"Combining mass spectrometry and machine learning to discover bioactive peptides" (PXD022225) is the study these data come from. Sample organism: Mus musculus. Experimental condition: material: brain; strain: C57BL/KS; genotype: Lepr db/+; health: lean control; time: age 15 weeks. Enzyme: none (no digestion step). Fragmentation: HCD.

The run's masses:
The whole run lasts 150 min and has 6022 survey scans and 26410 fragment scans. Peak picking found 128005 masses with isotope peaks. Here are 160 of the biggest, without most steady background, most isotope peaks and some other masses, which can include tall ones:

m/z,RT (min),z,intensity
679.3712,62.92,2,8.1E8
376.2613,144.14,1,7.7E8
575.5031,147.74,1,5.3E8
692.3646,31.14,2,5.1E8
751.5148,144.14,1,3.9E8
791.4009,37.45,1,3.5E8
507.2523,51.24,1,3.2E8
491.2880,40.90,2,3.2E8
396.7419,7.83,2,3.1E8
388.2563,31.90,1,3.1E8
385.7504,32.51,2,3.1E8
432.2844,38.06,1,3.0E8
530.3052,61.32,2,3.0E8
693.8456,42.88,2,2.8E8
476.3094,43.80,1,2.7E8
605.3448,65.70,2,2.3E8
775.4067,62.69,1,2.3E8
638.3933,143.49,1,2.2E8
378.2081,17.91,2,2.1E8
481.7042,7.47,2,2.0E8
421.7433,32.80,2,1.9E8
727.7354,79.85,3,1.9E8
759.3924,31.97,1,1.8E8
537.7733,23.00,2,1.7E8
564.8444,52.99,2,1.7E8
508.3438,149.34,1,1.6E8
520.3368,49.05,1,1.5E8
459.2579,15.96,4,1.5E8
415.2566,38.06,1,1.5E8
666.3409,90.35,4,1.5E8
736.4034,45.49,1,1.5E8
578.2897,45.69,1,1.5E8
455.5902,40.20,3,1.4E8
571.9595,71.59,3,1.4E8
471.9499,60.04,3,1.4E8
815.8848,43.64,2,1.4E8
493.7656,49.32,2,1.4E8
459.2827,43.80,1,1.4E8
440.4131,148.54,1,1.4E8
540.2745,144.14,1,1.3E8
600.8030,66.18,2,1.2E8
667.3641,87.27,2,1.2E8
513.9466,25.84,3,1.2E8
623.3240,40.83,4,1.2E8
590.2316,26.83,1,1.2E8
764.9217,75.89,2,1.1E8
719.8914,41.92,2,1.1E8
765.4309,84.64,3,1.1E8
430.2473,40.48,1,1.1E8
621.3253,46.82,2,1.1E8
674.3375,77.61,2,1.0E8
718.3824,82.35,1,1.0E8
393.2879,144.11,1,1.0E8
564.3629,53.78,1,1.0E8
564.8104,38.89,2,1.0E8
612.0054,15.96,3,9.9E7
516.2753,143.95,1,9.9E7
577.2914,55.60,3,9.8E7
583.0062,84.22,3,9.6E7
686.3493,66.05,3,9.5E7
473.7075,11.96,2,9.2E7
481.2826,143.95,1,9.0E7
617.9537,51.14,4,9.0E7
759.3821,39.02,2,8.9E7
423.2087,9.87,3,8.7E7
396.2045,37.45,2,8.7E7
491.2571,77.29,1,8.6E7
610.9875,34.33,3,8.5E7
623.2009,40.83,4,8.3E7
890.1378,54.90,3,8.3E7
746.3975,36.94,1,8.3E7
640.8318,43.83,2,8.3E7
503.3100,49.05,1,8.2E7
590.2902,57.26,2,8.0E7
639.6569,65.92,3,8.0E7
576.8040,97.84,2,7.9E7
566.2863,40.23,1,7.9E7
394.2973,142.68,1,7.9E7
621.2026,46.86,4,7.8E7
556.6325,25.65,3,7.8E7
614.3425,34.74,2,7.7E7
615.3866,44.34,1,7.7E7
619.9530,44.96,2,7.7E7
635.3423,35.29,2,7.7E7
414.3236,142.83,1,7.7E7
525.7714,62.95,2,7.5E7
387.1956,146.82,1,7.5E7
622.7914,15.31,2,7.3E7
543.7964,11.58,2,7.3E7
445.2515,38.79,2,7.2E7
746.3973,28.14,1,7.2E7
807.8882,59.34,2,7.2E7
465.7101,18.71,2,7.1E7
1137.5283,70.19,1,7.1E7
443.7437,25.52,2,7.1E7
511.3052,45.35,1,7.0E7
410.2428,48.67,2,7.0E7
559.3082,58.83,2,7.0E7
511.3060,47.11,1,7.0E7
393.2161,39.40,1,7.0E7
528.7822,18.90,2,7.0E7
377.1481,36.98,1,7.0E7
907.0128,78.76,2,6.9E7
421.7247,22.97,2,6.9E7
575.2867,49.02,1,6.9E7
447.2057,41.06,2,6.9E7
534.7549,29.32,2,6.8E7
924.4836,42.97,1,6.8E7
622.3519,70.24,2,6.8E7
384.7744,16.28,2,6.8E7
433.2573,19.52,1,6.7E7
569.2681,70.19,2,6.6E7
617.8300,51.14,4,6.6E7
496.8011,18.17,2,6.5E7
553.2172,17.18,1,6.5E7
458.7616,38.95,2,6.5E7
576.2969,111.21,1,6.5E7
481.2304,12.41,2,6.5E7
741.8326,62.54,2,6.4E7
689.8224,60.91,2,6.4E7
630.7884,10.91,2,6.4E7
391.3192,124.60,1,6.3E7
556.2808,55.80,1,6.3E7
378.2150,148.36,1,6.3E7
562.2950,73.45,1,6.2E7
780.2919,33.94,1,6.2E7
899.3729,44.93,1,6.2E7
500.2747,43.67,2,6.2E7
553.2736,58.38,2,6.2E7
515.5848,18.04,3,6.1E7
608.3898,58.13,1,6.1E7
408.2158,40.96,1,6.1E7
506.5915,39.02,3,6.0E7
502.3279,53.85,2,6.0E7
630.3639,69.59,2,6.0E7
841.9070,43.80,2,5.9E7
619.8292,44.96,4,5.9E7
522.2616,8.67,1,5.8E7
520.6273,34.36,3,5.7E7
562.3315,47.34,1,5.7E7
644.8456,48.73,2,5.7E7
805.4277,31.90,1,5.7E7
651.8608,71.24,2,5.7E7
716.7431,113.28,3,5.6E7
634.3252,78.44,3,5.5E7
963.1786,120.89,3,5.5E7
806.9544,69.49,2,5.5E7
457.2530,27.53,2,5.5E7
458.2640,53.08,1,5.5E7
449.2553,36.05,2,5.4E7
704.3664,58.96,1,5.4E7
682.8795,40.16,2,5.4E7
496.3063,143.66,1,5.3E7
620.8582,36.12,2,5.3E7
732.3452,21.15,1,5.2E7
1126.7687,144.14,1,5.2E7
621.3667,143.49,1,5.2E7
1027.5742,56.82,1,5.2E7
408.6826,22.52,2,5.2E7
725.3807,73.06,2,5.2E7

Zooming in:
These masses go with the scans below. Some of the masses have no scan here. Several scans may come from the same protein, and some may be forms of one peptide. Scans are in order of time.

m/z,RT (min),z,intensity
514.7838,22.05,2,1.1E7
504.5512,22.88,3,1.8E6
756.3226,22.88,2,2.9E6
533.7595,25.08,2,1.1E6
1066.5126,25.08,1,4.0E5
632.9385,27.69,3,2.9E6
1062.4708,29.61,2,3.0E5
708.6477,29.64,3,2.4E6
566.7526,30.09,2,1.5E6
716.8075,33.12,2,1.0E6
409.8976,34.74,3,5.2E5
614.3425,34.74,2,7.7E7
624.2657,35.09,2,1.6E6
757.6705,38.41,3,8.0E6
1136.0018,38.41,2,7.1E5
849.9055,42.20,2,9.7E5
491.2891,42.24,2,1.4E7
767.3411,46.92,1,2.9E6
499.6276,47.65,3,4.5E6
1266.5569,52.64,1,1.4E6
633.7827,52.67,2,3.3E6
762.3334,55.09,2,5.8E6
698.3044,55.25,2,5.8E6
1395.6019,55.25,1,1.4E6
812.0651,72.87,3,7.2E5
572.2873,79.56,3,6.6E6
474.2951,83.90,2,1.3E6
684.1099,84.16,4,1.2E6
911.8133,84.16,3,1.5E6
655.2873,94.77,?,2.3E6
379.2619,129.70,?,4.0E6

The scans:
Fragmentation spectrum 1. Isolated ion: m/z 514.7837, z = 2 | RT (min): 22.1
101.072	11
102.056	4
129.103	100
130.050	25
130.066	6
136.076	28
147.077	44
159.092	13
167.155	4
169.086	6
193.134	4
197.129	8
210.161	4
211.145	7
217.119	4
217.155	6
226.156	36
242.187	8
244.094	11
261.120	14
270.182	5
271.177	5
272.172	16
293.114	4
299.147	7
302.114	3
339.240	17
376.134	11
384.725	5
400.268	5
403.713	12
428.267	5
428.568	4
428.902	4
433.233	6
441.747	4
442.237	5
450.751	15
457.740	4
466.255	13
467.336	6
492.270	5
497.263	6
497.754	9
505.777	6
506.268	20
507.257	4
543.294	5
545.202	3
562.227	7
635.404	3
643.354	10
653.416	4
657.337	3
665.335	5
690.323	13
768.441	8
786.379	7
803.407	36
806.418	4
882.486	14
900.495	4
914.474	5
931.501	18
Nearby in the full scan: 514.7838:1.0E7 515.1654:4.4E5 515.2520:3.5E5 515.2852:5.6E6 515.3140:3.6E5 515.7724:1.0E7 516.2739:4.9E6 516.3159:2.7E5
Assignment: PKLKWDNQ
Confidence: 99%
Source protein: Proenkephalin-B (Pdyn, O35417)
Peaks accounted for:
- Q immonium, 101.072
- y1-NH3, 130.050
- y1, 147.077
- W immonium, 159.092
- b2, 226.156
- internal KL, 242.187
- y2-NH3, 244.094
- y2, 261.120
- internal WD, 302.114
- b3, 339.240
- b6 2+, 384.725
- internal LKW, 428.267
- b7-NH3 2+, 433.233
- b7 2+, 441.747
- y7-NH3 2+, 457.740
- y7 2+, 466.255
- b4, 467.336
- precursor-H2O 2+, 505.777
- precursor-NH3 2+, 506.268
- internal LKWD, 543.294
- y4-NH3, 545.202
- y4, 562.227
- b5-H2O, 635.404
- b5, 653.416
- y5, 690.323
- b6, 768.441
- y6-NH3, 786.379
- y6, 803.407
- b7, 882.486
- y7-NH3, 914.474
- y7, 931.501

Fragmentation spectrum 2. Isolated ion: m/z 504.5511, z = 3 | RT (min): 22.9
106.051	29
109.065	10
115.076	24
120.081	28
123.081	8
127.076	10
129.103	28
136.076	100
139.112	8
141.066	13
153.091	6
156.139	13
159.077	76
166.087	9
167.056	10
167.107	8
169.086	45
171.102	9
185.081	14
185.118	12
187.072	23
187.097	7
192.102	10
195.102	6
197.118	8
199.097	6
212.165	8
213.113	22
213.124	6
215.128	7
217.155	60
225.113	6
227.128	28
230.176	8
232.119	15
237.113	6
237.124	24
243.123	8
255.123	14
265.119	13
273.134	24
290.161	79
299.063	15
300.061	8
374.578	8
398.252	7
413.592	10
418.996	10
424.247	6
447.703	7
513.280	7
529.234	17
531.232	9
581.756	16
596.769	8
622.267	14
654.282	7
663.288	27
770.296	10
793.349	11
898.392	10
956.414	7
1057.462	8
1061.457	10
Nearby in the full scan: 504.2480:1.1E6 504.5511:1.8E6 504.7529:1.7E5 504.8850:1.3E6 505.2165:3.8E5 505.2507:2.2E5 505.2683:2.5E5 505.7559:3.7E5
Assignment: DAYTYKDRDDYS
Confidence: 99%
Source protein: Vesicular glutamate transporter 2 (Slc17a6, Q8BLE7)
Peaks accounted for:
- y1, 106.051
- Y immonium, 136.076
- a2, 159.077
- b2, 187.072
- y8 2+, 531.232
- y9 2+, 581.756
- b10 2+, 622.267
- y10-H2O 2+, 654.282
- y10 2+, 663.288
- y6, 770.296
- y7, 898.392
- y8, 1061.457

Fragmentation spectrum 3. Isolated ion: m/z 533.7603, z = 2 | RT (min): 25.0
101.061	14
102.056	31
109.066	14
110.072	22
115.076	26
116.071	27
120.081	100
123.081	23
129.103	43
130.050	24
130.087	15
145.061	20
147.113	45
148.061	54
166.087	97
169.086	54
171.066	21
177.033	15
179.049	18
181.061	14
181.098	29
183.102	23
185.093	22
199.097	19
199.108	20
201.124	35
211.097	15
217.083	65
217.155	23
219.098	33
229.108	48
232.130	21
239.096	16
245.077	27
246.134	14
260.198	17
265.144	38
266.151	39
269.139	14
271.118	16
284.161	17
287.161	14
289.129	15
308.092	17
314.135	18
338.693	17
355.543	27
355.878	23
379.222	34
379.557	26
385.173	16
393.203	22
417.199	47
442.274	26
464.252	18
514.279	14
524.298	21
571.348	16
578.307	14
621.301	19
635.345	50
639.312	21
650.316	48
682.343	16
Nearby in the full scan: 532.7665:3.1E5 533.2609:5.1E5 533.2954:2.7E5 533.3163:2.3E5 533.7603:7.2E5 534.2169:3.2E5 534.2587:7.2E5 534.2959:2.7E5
Assignment: SPEAPPAPTAE
Confidence: 99%
Source protein: Myristoylated alanine-rich C-kinase substrate (Marcks, P26645)
Peaks accounted for:
- E immonium, 102.056
- y1-H2O, 130.050
- y1, 148.061
- b2, 185.093
- y2, 219.098
- b3, 314.135
- b4, 385.173
- y4, 417.199
- b7, 650.316
- y7, 682.343

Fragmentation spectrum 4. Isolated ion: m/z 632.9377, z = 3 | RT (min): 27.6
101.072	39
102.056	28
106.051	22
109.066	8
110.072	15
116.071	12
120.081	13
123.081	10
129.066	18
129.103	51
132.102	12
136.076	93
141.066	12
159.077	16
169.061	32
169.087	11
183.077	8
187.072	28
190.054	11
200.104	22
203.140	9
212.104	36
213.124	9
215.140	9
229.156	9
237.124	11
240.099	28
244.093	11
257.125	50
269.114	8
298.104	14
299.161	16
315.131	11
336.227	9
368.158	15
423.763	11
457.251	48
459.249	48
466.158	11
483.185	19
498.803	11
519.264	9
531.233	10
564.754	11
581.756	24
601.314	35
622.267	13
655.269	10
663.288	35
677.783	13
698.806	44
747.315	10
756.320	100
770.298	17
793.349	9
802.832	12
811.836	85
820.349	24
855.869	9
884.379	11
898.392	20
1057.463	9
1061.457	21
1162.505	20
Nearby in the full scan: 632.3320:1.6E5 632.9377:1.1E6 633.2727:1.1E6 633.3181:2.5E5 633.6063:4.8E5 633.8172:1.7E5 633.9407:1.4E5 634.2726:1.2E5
Compared with scan 2, the neutral mass is about 385.16 Da heavier. Recurring here: scan 2's y1, y6, y7, y8, y8 2+, y9 2+ and y10 2+.
Assignment: EGAQDAYTYKDRDDYS
Confidence: 99%
Source protein: Vesicular glutamate transporter 2 (Slc17a6, Q8BLE7)
Peaks accounted for:
- Q immonium, 101.072
- a1, 102.056
- y1, 106.051
- internal GA, 129.066
- Y immonium, 136.076
- a2, 159.077
- b2-H2O, 169.061
- b2, 187.072
- internal AQ, 200.104
- b3-H2O, 240.099
- internal QD, 244.093
- internal GAQ, 257.125
- y2, 269.114
- internal AQD, 315.131
- b4-H2O, 368.158
- b5-H2O, 483.185
- y8 2+, 531.233
- y9 2+, 581.756
- y5, 655.269
- y10 2+, 663.288
- y11 2+, 698.806
- y12-H2O 2+, 747.315
- y12 2+, 756.320
- y6, 770.298
- y13-NH3 2+, 811.836
- y13 2+, 820.349
- y14 2+, 855.869
- y15 2+, 884.379
- y7, 898.392
- y8, 1061.457
- y9, 1162.505

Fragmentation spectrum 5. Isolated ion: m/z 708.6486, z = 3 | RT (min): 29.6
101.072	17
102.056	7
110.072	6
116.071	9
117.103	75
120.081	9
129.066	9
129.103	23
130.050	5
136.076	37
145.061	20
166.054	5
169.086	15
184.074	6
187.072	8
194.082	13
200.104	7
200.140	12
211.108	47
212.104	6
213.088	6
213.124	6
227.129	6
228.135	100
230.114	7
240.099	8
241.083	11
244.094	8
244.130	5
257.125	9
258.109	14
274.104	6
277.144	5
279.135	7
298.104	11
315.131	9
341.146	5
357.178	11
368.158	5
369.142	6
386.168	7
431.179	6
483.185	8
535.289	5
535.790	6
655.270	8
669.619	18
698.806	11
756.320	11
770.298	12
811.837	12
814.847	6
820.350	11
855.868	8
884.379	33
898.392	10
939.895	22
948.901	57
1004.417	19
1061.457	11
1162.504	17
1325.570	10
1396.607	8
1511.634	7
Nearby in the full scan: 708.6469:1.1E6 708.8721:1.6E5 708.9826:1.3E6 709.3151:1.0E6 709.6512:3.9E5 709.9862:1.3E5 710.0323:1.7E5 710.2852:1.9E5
Compared with scan 4, the neutral mass is about 227.13 Da heavier. Recurring here: scan 4's y7, y8, y9, y11 2+, y12 2+, y13 2+, y14 2+ and y15 2+.
Assignment: VQEGAQDAYTYKDRDDYS
Confidence: 99%
Source protein: Vesicular glutamate transporter 2 (Slc17a6, Q8BLE7)
Peaks accounted for:
- Q immonium, 101.072
- E immonium, 102.056
- internal GA, 129.066
- Y immonium, 136.076
- internal EG, 187.072
- internal AQ, 200.104
- a2, 200.140
- b2-NH3, 211.108
- b2, 228.135
- internal QE-CO, 230.114
- internal QE-H2O, 240.099
- internal QD, 244.094
- internal KD, 244.130
- internal GAQ, 257.125
- internal QE, 258.109
- internal QEG, 315.131
- b3, 357.178
- internal QEGA, 386.168
- y5, 655.270
- y11 2+, 698.806
- y12 2+, 756.320
- y6, 770.298
- y13-NH3 2+, 811.837
- y13 2+, 820.350
- y14 2+, 855.868
- y15 2+, 884.379
- y7, 898.392
- y16-H2O 2+, 939.895
- y16 2+, 948.901
- y17-NH3 2+, 1004.417
- y8, 1061.457
- y9, 1162.504
- y10, 1325.570
- y11, 1396.607
- y12, 1511.634

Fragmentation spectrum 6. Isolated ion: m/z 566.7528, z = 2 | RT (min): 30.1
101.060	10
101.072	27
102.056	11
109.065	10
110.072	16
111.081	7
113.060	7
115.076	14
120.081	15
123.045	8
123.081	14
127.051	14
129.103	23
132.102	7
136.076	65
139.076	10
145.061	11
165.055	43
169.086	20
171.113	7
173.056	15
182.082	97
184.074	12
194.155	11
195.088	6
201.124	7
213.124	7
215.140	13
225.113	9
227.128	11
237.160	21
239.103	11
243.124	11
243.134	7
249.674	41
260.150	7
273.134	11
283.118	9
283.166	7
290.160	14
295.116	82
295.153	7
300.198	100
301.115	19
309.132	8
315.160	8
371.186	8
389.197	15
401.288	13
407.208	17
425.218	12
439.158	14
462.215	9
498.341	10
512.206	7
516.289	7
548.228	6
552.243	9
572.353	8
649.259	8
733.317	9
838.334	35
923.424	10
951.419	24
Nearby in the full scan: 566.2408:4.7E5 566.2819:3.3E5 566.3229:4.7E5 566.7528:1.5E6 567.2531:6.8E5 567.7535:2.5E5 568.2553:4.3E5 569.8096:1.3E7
Assignment: GDQVGHEDLY
Confidence: 99%
Source protein: Proenkephalin-B (Pdyn, O35417)
Peaks accounted for:
- Q immonium, 101.072
- E immonium, 102.056
- H immonium, 110.072
- Y immonium, 136.076
- a2, 145.061
- b2, 173.056
- y1, 182.082
- b3, 301.115
- internal GHED, 439.158
- y6, 733.317
- b8, 838.334
- a9, 923.424
- b9, 951.419

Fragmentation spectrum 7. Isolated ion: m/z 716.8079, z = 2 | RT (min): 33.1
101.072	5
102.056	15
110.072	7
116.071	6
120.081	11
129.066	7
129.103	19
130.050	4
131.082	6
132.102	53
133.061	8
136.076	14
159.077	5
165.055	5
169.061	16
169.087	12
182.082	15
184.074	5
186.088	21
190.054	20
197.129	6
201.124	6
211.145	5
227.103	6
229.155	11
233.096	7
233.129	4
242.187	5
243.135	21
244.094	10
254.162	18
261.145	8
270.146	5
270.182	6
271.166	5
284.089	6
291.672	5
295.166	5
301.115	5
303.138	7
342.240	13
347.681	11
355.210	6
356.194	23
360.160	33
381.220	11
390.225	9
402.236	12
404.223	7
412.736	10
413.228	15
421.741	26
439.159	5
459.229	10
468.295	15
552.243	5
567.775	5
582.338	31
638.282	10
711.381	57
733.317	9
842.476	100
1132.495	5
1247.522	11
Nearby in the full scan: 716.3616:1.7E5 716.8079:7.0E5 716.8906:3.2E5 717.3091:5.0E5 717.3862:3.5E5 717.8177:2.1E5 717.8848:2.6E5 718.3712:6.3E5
Assignment: GQDGDQVGHEDLY
Confidence: 90%
Source protein: Proenkephalin-B (Pdyn, O35417)
Peaks accounted for:
- Q immonium, 101.072
- E immonium, 102.056
- H immonium, 110.072
- Y immonium, 136.076
- b2-NH3, 169.061
- y1, 182.082
- b2, 186.088
- b3-NH3, 284.089
- y2, 295.166
- b3, 301.115
- y6, 733.317
- y10, 1132.495
- y11, 1247.522

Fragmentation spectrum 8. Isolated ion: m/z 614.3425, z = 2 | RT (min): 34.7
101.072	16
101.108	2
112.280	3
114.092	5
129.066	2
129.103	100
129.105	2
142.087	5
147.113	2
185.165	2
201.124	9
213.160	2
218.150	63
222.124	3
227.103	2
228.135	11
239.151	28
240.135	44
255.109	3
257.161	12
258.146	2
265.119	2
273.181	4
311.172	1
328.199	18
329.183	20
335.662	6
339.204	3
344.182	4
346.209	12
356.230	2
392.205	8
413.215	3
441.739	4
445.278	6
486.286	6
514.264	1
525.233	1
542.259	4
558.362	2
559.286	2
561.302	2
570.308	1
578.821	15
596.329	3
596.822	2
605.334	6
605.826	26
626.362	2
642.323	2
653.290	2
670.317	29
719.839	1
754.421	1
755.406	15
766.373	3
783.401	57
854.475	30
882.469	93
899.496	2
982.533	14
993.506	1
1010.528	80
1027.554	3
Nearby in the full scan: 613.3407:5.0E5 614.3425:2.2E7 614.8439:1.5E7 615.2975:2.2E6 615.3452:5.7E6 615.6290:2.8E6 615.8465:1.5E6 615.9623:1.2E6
Assignment: [Acetyl]-VDREQLVQKA
Confidence: 99%
Source protein: 14-3-3 protein gamma (Ywhag, P61982)
Peaks accounted for:
- Q immonium, 101.072
- K immonium, 101.108
- a1, 114.092
- b1, 142.087
- internal LV-CO, 185.165
- y2-NH3, 201.124
- internal LV, 213.160
- y2, 218.150
- internal VQ, 228.135
- internal QK, 257.161
- y3-H2O, 328.199
- y3-NH3, 329.183
- b5 2+, 335.662
- y3, 346.209
- internal VQK, 356.230
- b6 2+, 392.205
- b3, 413.215
- b7 2+, 441.739
- y4, 445.278
- y8 2+, 486.286
- a4, 514.264
- b4-NH3, 525.233
- b4, 542.259
- y5, 558.362
- b9-NH3 2+, 561.302
- precursor-H2O 2+, 605.334
- precursor-NH3 2+, 605.826
- a5, 642.323
- b5-NH3, 653.290
- b5, 670.317
- a6, 755.406
- b6-NH3, 766.373
- b6, 783.401
- a7, 854.475
- b7, 882.469
- a8, 982.533
- b8-NH3, 993.506
- b8, 1010.528

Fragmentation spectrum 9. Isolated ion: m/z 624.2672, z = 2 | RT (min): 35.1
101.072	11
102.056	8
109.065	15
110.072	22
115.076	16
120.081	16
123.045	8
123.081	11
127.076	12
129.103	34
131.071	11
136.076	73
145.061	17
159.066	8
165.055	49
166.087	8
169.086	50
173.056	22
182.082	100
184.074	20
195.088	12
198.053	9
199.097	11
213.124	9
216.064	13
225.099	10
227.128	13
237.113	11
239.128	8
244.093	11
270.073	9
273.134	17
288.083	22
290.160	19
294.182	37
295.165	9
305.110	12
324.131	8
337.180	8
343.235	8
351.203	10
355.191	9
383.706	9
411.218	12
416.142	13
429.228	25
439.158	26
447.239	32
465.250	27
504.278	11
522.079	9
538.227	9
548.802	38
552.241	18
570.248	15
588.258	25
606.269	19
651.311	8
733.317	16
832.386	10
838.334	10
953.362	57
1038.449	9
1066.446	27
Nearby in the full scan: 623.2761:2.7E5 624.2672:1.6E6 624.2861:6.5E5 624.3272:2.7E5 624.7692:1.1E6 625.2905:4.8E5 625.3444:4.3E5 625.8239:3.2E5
Against scan 6, this peptide measures about 115.03 Da heavier. The peaks in common include scan 6's y1 and y6. Shifted by that mass: that scan's b2 to 288.083 (b3 here), b3 to 416.142 (b4 here), b8 to 953.362 (b9 here), b9 to 1066.446 (b10 here).
Assignment: DGDQVGHEDLY
Confidence: 99%
Source protein: Proenkephalin-B (Pdyn, O35417)
Peaks accounted for:
- Q immonium, 101.072
- E immonium, 102.056
- H immonium, 110.072
- Y immonium, 136.076
- a2, 145.061
- b2, 173.056
- y1, 182.082
- b3-H2O, 270.073
- b3, 288.083
- y2, 295.165
- internal GHE, 324.131
- b4, 416.142
- internal GHED, 439.158
- y6, 733.317
- y7, 832.386
- b8, 838.334
- b9, 953.362
- a10, 1038.449
- b10, 1066.446

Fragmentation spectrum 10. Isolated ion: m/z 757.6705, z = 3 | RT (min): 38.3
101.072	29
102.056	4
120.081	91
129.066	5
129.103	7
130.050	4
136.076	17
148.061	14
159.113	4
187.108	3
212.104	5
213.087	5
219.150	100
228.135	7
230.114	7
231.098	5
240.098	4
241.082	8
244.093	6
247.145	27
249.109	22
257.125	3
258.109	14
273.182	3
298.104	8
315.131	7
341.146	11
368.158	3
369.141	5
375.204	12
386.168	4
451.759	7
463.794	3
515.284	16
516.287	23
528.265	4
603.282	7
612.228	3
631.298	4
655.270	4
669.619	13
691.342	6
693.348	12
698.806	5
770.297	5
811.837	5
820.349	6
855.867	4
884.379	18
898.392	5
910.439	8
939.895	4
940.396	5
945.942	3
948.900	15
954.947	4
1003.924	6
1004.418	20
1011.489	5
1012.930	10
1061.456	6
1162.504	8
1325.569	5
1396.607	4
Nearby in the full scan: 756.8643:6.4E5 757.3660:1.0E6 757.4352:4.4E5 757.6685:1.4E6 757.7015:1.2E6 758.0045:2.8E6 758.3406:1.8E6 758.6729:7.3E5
Against scan 5, the neutral mass is about 147.07 Da heavier. The peaks in common include that scan's y9, y10, y11, y11 2+, y13 2+, y14 2+, y15 2+ and y16 2+. Shifted by that mass: scan 5's b2 to 375.204 (b3 here).
Assignment: FVQEGAQDAYTYKDRDDYS
Confidence: 99%
Source protein: Vesicular glutamate transporter 2 (Slc17a6, Q8BLE7)
Peaks accounted for:
- Q immonium, 101.072
- E immonium, 102.056
- F immonium, 120.081
- internal GA, 129.066
- Y immonium, 136.076
- a2, 219.150
- internal VQ, 228.135
- internal QE-CO, 230.114
- internal QE-H2O, 240.098
- internal QD, 244.093
- b2, 247.145
- internal GAQ, 257.125
- internal QE, 258.109
- internal QEG, 315.131
- b3, 375.204
- internal QEGA, 386.168
- y5, 655.270
- y11 2+, 698.806
- y6, 770.297
- y13-NH3 2+, 811.837
- y13 2+, 820.349
- y14 2+, 855.867
- y15 2+, 884.379
- y7, 898.392
- y16-H2O 2+, 939.895
- y16-H2O 2+ isotope, 940.396
- y16 2+, 948.900
- y17-H2O 2+, 1003.924
- y17-NH3 2+, 1004.418
- y17 2+, 1012.930
- y8, 1061.456
- y9, 1162.504
- y10, 1325.569
- y11, 1396.607

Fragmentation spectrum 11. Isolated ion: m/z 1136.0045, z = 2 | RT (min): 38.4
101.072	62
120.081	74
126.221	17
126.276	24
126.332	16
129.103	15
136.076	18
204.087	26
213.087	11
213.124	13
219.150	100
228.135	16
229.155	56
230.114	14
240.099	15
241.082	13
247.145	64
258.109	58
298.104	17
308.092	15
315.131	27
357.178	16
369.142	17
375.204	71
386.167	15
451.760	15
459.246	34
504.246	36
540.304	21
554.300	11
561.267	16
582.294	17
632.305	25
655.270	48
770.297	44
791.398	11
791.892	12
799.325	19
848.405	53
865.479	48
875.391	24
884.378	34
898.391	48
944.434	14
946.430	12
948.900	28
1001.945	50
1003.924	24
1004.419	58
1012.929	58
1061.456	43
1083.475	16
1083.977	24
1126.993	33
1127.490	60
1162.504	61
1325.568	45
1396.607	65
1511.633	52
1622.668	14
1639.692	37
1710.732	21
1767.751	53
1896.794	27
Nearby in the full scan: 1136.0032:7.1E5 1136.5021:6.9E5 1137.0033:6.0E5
The same neutral mass as scan 10, at another charge and at about the same time. Recurring here: scan 10's y7, y8, y9, y10, y11, y15 2+, y16 2+ and y17 2+.
Assignment: FVQEGAQDAYTYKDRDDYS
Confidence: 99%
Source protein: Vesicular glutamate transporter 2 (Slc17a6, Q8BLE7)
Peaks accounted for:
- Q immonium, 101.072
- F immonium, 120.081
- Y immonium, 136.076
- a2, 219.150
- internal VQ, 228.135
- internal QE-CO, 230.114
- internal QE-H2O, 240.099
- b2, 247.145
- internal QE, 258.109
- internal QEG, 315.131
- internal VQE, 357.178
- b3, 375.204
- internal QEGA, 386.167
- b4, 504.246
- b5, 561.267
- b6, 632.305
- y5, 655.270
- y6, 770.297
- b8, 875.391
- y15 2+, 884.378
- y7, 898.391
- b16 2+, 944.434
- b9, 946.430
- y16 2+, 948.900
- b17 2+, 1001.945
- y17-H2O 2+, 1003.924
- y17-NH3 2+, 1004.419
- y17 2+, 1012.929
- y8, 1061.456
- b18 2+, 1083.475
- b18 2+ isotope, 1083.977
- precursor-H2O 2+, 1126.993
- precursor-NH3 2+, 1127.490
- y9, 1162.504
- y10, 1325.568
- y11, 1396.607
- y12, 1511.633
- y13-NH3, 1622.668
- y13, 1639.692
- y14, 1710.732
- y15, 1767.751
- y16, 1896.794

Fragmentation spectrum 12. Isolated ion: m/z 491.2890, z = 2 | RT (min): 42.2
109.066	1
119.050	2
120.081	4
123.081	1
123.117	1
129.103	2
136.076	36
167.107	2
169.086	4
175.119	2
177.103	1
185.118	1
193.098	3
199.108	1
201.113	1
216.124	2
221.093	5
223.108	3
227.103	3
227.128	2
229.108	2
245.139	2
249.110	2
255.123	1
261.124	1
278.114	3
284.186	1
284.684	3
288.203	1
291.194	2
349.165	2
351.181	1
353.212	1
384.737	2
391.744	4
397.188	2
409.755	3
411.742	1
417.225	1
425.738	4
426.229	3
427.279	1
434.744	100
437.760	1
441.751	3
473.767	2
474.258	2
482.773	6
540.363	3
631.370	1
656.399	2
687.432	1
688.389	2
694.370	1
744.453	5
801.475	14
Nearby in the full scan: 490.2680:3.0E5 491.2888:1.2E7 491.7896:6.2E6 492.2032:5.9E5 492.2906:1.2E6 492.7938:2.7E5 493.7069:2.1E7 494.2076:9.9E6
Assignment: YGGFLRRI
Confidence: 85%
Source protein: Proenkephalin-B (Pdyn, O35417)
Peaks accounted for:
- F immonium, 120.081
- Y immonium, 136.076
- a2, 193.098
- b2, 221.093
- b3, 278.114
- y2, 288.203
- y7 2+, 409.755
- b7-NH3 2+, 417.225
- b7 2+, 425.738
- y3-NH3, 427.279
- precursor-NH3 2+, 482.773
- y4-NH3, 540.363
- y5-NH3, 687.432
- b6, 694.370
- y6-NH3, 744.453
- y7-NH3, 801.475

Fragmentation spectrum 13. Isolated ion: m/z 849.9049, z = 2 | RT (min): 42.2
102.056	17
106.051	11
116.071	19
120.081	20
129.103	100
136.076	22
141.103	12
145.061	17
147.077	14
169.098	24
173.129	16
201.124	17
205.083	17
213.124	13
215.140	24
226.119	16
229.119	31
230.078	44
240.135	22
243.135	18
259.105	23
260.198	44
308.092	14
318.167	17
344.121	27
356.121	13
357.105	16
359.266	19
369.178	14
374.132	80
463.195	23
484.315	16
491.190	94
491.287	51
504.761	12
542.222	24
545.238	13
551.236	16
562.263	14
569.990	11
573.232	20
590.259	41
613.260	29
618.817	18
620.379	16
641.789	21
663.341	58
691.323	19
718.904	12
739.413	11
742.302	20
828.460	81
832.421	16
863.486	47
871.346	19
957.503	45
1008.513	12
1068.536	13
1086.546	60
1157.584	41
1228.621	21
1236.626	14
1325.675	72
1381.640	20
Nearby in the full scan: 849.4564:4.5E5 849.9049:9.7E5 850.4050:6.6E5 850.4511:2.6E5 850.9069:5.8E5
Assignment: SGNDPAAEEPSRAVLDA
Confidence: 99%
Source protein: Microtubule-associated protein 1B (Map1b, P14873)
Peaks accounted for:
- E immonium, 102.056
- internal PA-CO, 141.103
- b2, 145.061
- internal PA, 169.098
- internal LD-CO, 201.124
- y2, 205.083
- internal LD, 229.119
- internal ND, 230.078
- internal PAA, 240.135
- b3, 259.105
- y3, 318.167
- b4-H2O, 356.121
- b4-NH3, 357.105
- internal PAAE, 369.178
- b4, 374.132
- b6, 542.222
- b7, 613.260
- b13 2+, 641.789
- y13 2+, 663.341
- b14 2+, 691.323
- b8, 742.302
- y8, 828.460
- b9, 871.346
- y9, 957.503
- y10-H2O, 1068.536
- y10, 1086.546
- y11, 1157.584
- y12, 1228.621
- y13, 1325.675
- b14, 1381.640

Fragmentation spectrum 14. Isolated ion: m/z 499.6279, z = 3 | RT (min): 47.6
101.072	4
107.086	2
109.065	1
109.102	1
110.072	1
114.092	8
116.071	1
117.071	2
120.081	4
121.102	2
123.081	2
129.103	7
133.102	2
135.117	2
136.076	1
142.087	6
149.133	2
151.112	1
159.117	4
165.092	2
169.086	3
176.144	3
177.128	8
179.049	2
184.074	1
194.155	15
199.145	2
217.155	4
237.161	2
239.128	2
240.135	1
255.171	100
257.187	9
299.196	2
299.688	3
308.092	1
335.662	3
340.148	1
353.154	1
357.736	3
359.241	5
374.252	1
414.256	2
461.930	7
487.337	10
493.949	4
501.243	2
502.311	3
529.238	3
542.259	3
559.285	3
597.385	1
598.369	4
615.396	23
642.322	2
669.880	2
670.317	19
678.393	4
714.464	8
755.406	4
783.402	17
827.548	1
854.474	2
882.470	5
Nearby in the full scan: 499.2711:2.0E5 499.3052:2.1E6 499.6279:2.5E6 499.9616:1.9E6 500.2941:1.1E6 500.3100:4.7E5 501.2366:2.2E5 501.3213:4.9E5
Compared with scan 8, this peptide measures about 269.19 Da heavier. The peaks in common include scan 8's b1, b4, b5, b5 2+, b6 and b7. Moved by the same mass: that scan's y2 to 487.337 (y4 here), y3 to 615.396 (y5 here), y4 to 714.464 (y6 here), y5 to 827.548 (y7 here).
Assignment: [Acetyl]-VDREQLVQKARL
Confidence: 99%
Source protein: 14-3-3 protein gamma (Ywhag, P61982)
Peaks accounted for:
- Q immonium, 101.072
- a1, 114.092
- b1, 142.087
- y5-NH3 2+, 299.688
- b5 2+, 335.662
- y6 2+, 357.736
- y3, 359.241
- y10 3+, 414.256
- y4, 487.337
- precursor-NH3 3+, 493.949
- internal DREQ, 529.238
- b4, 542.259
- y5-NH3, 598.369
- y5, 615.396
- a5, 642.322
- y11-NH3 2+, 669.880
- b5, 670.317
- y11 2+, 678.393
- y6, 714.464
- a6, 755.406
- b6, 783.402
- y7, 827.548
- a7, 854.474
- b7, 882.470

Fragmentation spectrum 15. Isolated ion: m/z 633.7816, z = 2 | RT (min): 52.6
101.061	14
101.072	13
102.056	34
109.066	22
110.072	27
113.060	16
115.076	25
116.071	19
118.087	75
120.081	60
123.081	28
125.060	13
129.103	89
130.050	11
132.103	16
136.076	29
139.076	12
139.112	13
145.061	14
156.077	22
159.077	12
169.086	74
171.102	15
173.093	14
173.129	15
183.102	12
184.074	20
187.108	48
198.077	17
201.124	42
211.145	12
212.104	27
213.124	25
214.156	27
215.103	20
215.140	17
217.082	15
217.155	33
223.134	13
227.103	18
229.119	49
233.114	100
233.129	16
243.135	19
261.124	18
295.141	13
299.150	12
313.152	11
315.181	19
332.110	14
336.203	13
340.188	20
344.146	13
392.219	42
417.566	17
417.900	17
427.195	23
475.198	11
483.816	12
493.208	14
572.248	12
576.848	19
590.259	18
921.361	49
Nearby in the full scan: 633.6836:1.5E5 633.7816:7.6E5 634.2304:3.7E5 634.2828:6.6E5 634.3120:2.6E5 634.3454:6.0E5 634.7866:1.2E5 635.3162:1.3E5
Assignment: NPNTYSEDLDV
Confidence: 95%
Source protein: Proenkephalin-B (Pdyn, O35417)
Peaks accounted for:
- E immonium, 102.056
- y1, 118.087
- Y immonium, 136.076
- b2, 212.104
- y2-H2O, 215.103
- y2, 233.114
- internal PNT-H2O, 295.141
- internal PNT, 313.152
- internal SED, 332.110
- internal DLD, 344.146
- b4, 427.195
- b5-H2O, 572.248
- b5, 590.259
- b8, 921.361

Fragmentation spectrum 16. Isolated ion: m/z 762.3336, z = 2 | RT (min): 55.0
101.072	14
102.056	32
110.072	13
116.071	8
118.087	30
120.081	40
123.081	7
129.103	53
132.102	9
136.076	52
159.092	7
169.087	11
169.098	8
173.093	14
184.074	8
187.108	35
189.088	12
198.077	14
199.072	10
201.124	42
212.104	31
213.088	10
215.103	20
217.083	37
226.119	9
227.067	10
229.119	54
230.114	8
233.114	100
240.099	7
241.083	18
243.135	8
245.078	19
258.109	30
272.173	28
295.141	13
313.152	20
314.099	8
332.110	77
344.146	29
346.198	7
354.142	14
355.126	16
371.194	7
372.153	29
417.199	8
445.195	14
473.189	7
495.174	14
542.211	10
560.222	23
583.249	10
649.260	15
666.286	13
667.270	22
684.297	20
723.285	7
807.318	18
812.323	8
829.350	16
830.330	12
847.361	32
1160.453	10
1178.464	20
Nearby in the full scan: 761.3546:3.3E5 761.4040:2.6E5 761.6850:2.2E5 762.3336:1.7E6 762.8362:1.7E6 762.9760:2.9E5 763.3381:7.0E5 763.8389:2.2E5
Compared with scan 15, this peptide measures about 257.10 Da heavier. The peaks in common include that scan's y1 and y2. Moved by the same mass: scan 15's b4 to 684.297 (b6 here), b5 to 847.361 (b7 here), b8 to 1178.464 (b10 here).
Assignment: QENPNTYSEDLDV
Confidence: 99%
Source protein: Proenkephalin-B (Pdyn, O35417)
Peaks accounted for:
- a1, 101.072
- E immonium, 102.056
- y1, 118.087
- Y immonium, 136.076
- y2-H2O, 215.103
- a2, 230.114
- y2, 233.114
- b2-H2O, 240.099
- b2-NH3, 241.083
- b2, 258.109
- internal PNT-H2O, 295.141
- internal PNT, 313.152
- internal SED-H2O, 314.099
- internal SED, 332.110
- internal DLD, 344.146
- y3, 346.198
- b3-H2O, 354.142
- b3-NH3, 355.126
- b3, 372.153
- internal SEDL, 445.195
- internal EDLD, 473.189
- internal YSED, 495.174
- b5, 583.249
- b6-H2O, 666.286
- b6-NH3, 667.270
- b6, 684.297
- b7-H2O, 829.350
- b7-NH3, 830.330
- b7, 847.361
- b10-H2O, 1160.453
- b10, 1178.464

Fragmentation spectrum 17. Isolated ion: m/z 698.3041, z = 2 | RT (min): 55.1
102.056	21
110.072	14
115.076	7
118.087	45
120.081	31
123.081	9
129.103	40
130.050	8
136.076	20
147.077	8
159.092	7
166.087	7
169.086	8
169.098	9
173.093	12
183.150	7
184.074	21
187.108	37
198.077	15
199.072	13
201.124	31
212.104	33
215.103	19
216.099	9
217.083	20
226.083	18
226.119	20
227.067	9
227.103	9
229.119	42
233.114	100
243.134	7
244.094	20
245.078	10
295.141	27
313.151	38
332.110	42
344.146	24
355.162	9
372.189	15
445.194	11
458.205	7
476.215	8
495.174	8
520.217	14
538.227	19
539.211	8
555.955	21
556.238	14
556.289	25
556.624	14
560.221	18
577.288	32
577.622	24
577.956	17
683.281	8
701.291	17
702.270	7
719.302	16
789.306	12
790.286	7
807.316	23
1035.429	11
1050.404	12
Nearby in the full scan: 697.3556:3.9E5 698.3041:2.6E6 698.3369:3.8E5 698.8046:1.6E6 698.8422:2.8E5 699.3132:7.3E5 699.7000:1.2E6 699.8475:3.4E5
Against scan 16, the neutral mass is about 128.06 Da lighter. Recurring here: that scan's y1 and y2. Moved by the same mass: scan 16's b3 to 244.094 (b2 here), b6 to 556.238 (b5 here), b7 to 719.302 (b6 here), b10 to 1050.404 (b9 here).
Assignment: ENPNTYSEDLDV
Confidence: 99%
Source protein: Proenkephalin-B (Pdyn, O35417)
Peaks accounted for:
- a1, 102.056
- y1, 118.087
- Y immonium, 136.076
- y2-H2O, 215.103
- a2, 216.099
- b2-H2O, 226.083
- b2-NH3, 227.067
- y2, 233.114
- b2, 244.094
- a3, 313.151
- internal SED, 332.110
- internal DLD, 344.146
- internal SEDL, 445.194
- internal PNTY, 476.215
- internal YSED, 495.174
- b5-H2O, 538.227
- b5-NH3, 539.211
- b5, 556.238
- b6-H2O, 701.291
- b6-NH3, 702.270
- b6, 719.302
- b7-NH3, 789.306
- b9, 1050.404

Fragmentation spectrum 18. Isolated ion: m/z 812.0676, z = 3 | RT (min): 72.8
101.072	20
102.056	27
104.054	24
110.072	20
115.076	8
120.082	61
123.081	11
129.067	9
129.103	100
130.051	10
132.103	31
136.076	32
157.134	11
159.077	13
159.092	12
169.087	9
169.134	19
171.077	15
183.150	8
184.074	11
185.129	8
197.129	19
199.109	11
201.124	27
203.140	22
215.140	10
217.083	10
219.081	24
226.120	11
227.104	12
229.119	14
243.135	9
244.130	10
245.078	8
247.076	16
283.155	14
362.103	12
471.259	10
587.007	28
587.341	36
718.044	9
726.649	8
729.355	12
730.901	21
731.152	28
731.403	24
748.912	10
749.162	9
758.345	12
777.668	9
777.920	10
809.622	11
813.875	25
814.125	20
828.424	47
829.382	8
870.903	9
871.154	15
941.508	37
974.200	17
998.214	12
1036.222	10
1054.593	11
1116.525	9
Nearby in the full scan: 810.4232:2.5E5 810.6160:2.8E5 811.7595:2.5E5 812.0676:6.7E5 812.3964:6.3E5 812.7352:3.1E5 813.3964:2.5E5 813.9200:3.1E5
Assignment: LRDESAGVILEDEEM[Oxidation]DGDKLAI
Confidence: 90%
Source protein: Protein phosphatase 1 regulatory subunit 17 (Ppp1r17, Q9Z2E4)
Peaks accounted for:
- E immonium, 102.056
- M immonium, 104.054
- y1, 132.103
- y2-H2O, 185.129
- y2, 203.140
- b9 2+, 471.259
- b7, 729.355
- y7, 731.403
- b8, 828.424
- b9, 941.508
- b10, 1054.593
- b20 2+, 1116.525

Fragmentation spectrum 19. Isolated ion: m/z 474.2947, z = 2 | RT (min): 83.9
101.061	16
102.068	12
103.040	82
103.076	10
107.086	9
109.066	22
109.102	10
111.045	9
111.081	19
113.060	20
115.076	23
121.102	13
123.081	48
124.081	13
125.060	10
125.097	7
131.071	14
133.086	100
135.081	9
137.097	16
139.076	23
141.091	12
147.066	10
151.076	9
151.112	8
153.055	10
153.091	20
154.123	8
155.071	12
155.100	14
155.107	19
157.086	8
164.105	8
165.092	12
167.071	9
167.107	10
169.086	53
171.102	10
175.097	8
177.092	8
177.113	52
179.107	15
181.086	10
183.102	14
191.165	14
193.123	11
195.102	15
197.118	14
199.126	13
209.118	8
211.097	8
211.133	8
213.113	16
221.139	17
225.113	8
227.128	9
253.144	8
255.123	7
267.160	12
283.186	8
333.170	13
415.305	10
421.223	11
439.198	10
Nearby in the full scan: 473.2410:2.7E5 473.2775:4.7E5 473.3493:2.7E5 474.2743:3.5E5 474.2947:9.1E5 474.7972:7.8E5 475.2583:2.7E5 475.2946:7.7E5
Assignment: unknown

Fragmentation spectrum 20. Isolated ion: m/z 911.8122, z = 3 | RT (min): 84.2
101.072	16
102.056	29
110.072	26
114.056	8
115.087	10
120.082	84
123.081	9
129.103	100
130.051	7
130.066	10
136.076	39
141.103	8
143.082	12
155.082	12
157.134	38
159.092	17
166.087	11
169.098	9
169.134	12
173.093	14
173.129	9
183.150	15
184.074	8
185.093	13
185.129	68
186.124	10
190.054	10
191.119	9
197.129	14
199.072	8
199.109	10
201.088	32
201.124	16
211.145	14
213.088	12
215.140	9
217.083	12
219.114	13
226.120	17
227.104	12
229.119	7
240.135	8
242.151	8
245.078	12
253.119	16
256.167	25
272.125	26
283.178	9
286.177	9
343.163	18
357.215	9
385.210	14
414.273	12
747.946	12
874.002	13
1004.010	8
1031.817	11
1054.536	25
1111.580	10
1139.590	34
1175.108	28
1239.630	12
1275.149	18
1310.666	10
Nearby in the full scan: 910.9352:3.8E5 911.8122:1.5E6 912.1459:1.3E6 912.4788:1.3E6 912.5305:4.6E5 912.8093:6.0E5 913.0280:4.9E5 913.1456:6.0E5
Assignment: IAAEAGLTEEQTQKWFKQRLAEW
Confidence: 90%
Source protein: Homeodomain-only protein (Hopx, Q8R1H0)
Peaks accounted for:
- Q immonium, 101.072
- E immonium, 102.056
- F immonium, 120.082
- a2, 157.134
- W immonium, 159.092
- b2, 185.129
- internal AGL, 242.151
- b3, 256.167
- internal AAE, 272.125
- internal AAEA, 343.163
- a4, 357.215
- b4, 385.210
- y15 2+, 1004.010
- y16 2+, 1054.536
- y18 2+, 1139.590
- y19 2+, 1175.108
- y20 2+, 1239.630
- y21 2+, 1275.149
- y22 2+, 1310.666

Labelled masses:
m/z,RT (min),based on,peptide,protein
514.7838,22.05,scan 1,PKLKWDNQ,Pdyn
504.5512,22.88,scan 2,DAYTYKDRDDYS,Slc17a6
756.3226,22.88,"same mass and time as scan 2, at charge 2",DAYTYKDRDDYS,Slc17a6
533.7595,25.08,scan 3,SPEAPPAPTAE,Marcks
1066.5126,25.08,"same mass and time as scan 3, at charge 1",SPEAPPAPTAE,Marcks
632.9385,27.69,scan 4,EGAQDAYTYKDRDDYS,Slc17a6
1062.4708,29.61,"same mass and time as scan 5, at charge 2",VQEGAQDAYTYKDRDDYS,Slc17a6
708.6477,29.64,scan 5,VQEGAQDAYTYKDRDDYS,Slc17a6
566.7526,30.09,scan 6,GDQVGHEDLY,Pdyn
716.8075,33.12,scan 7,GQDGDQVGHEDLY,Pdyn
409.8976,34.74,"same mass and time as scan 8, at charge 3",[Acetyl]-VDREQLVQKA,Ywhag
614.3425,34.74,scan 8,[Acetyl]-VDREQLVQKA,Ywhag
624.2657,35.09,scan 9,DGDQVGHEDLY,Pdyn
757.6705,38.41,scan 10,FVQEGAQDAYTYKDRDDYS,Slc17a6
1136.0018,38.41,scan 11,FVQEGAQDAYTYKDRDDYS,Slc17a6
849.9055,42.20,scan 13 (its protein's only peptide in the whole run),SGNDPAAEEPSRAVLDA,Map1b (rests on one peptide)
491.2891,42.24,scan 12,YGGFLRRI,Pdyn
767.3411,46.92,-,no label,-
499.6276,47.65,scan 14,[Acetyl]-VDREQLVQKARL,Ywhag
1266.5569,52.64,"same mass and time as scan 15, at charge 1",NPNTYSEDLDV,Pdyn
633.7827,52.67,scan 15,NPNTYSEDLDV,Pdyn
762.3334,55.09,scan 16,QENPNTYSEDLDV,Pdyn
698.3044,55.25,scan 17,ENPNTYSEDLDV,Pdyn
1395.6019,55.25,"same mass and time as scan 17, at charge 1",ENPNTYSEDLDV,Pdyn
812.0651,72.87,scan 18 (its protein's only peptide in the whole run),LRDESAGVILEDEEM[Oxidation]DGDKLAI,Ppp1r17 (rests on one peptide)
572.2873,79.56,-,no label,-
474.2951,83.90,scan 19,no label,-
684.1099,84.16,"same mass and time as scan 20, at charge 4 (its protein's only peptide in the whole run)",IAAEAGLTEEQTQKWFKQRLAEW,Hopx (rests on one peptide)
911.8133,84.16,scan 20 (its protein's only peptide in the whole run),IAAEAGLTEEQTQKWFKQRLAEW,Hopx (rests on one peptide)
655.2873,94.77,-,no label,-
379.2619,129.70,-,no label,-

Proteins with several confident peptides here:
- Scans 1, 6, 7, 9, 12, 15, 16 and 17: 8 peptides of Proenkephalin-B (Pdyn, O35417). These scans cover residues 187-199, 202-209, 211-218 and 236-248 of its 248 residues.
- Scans 2, 4, 5, 10 and 11: 4 peptides of Vesicular glutamate transporter 2 (Slc17a6, Q8BLE7). These scans cover residues 564-582 of its 582 residues.
- Scans 8 and 14: 2 peptides of 14-3-3 protein gamma (Ywhag, P61982). These scans cover residues 2-13 of its 247 residues.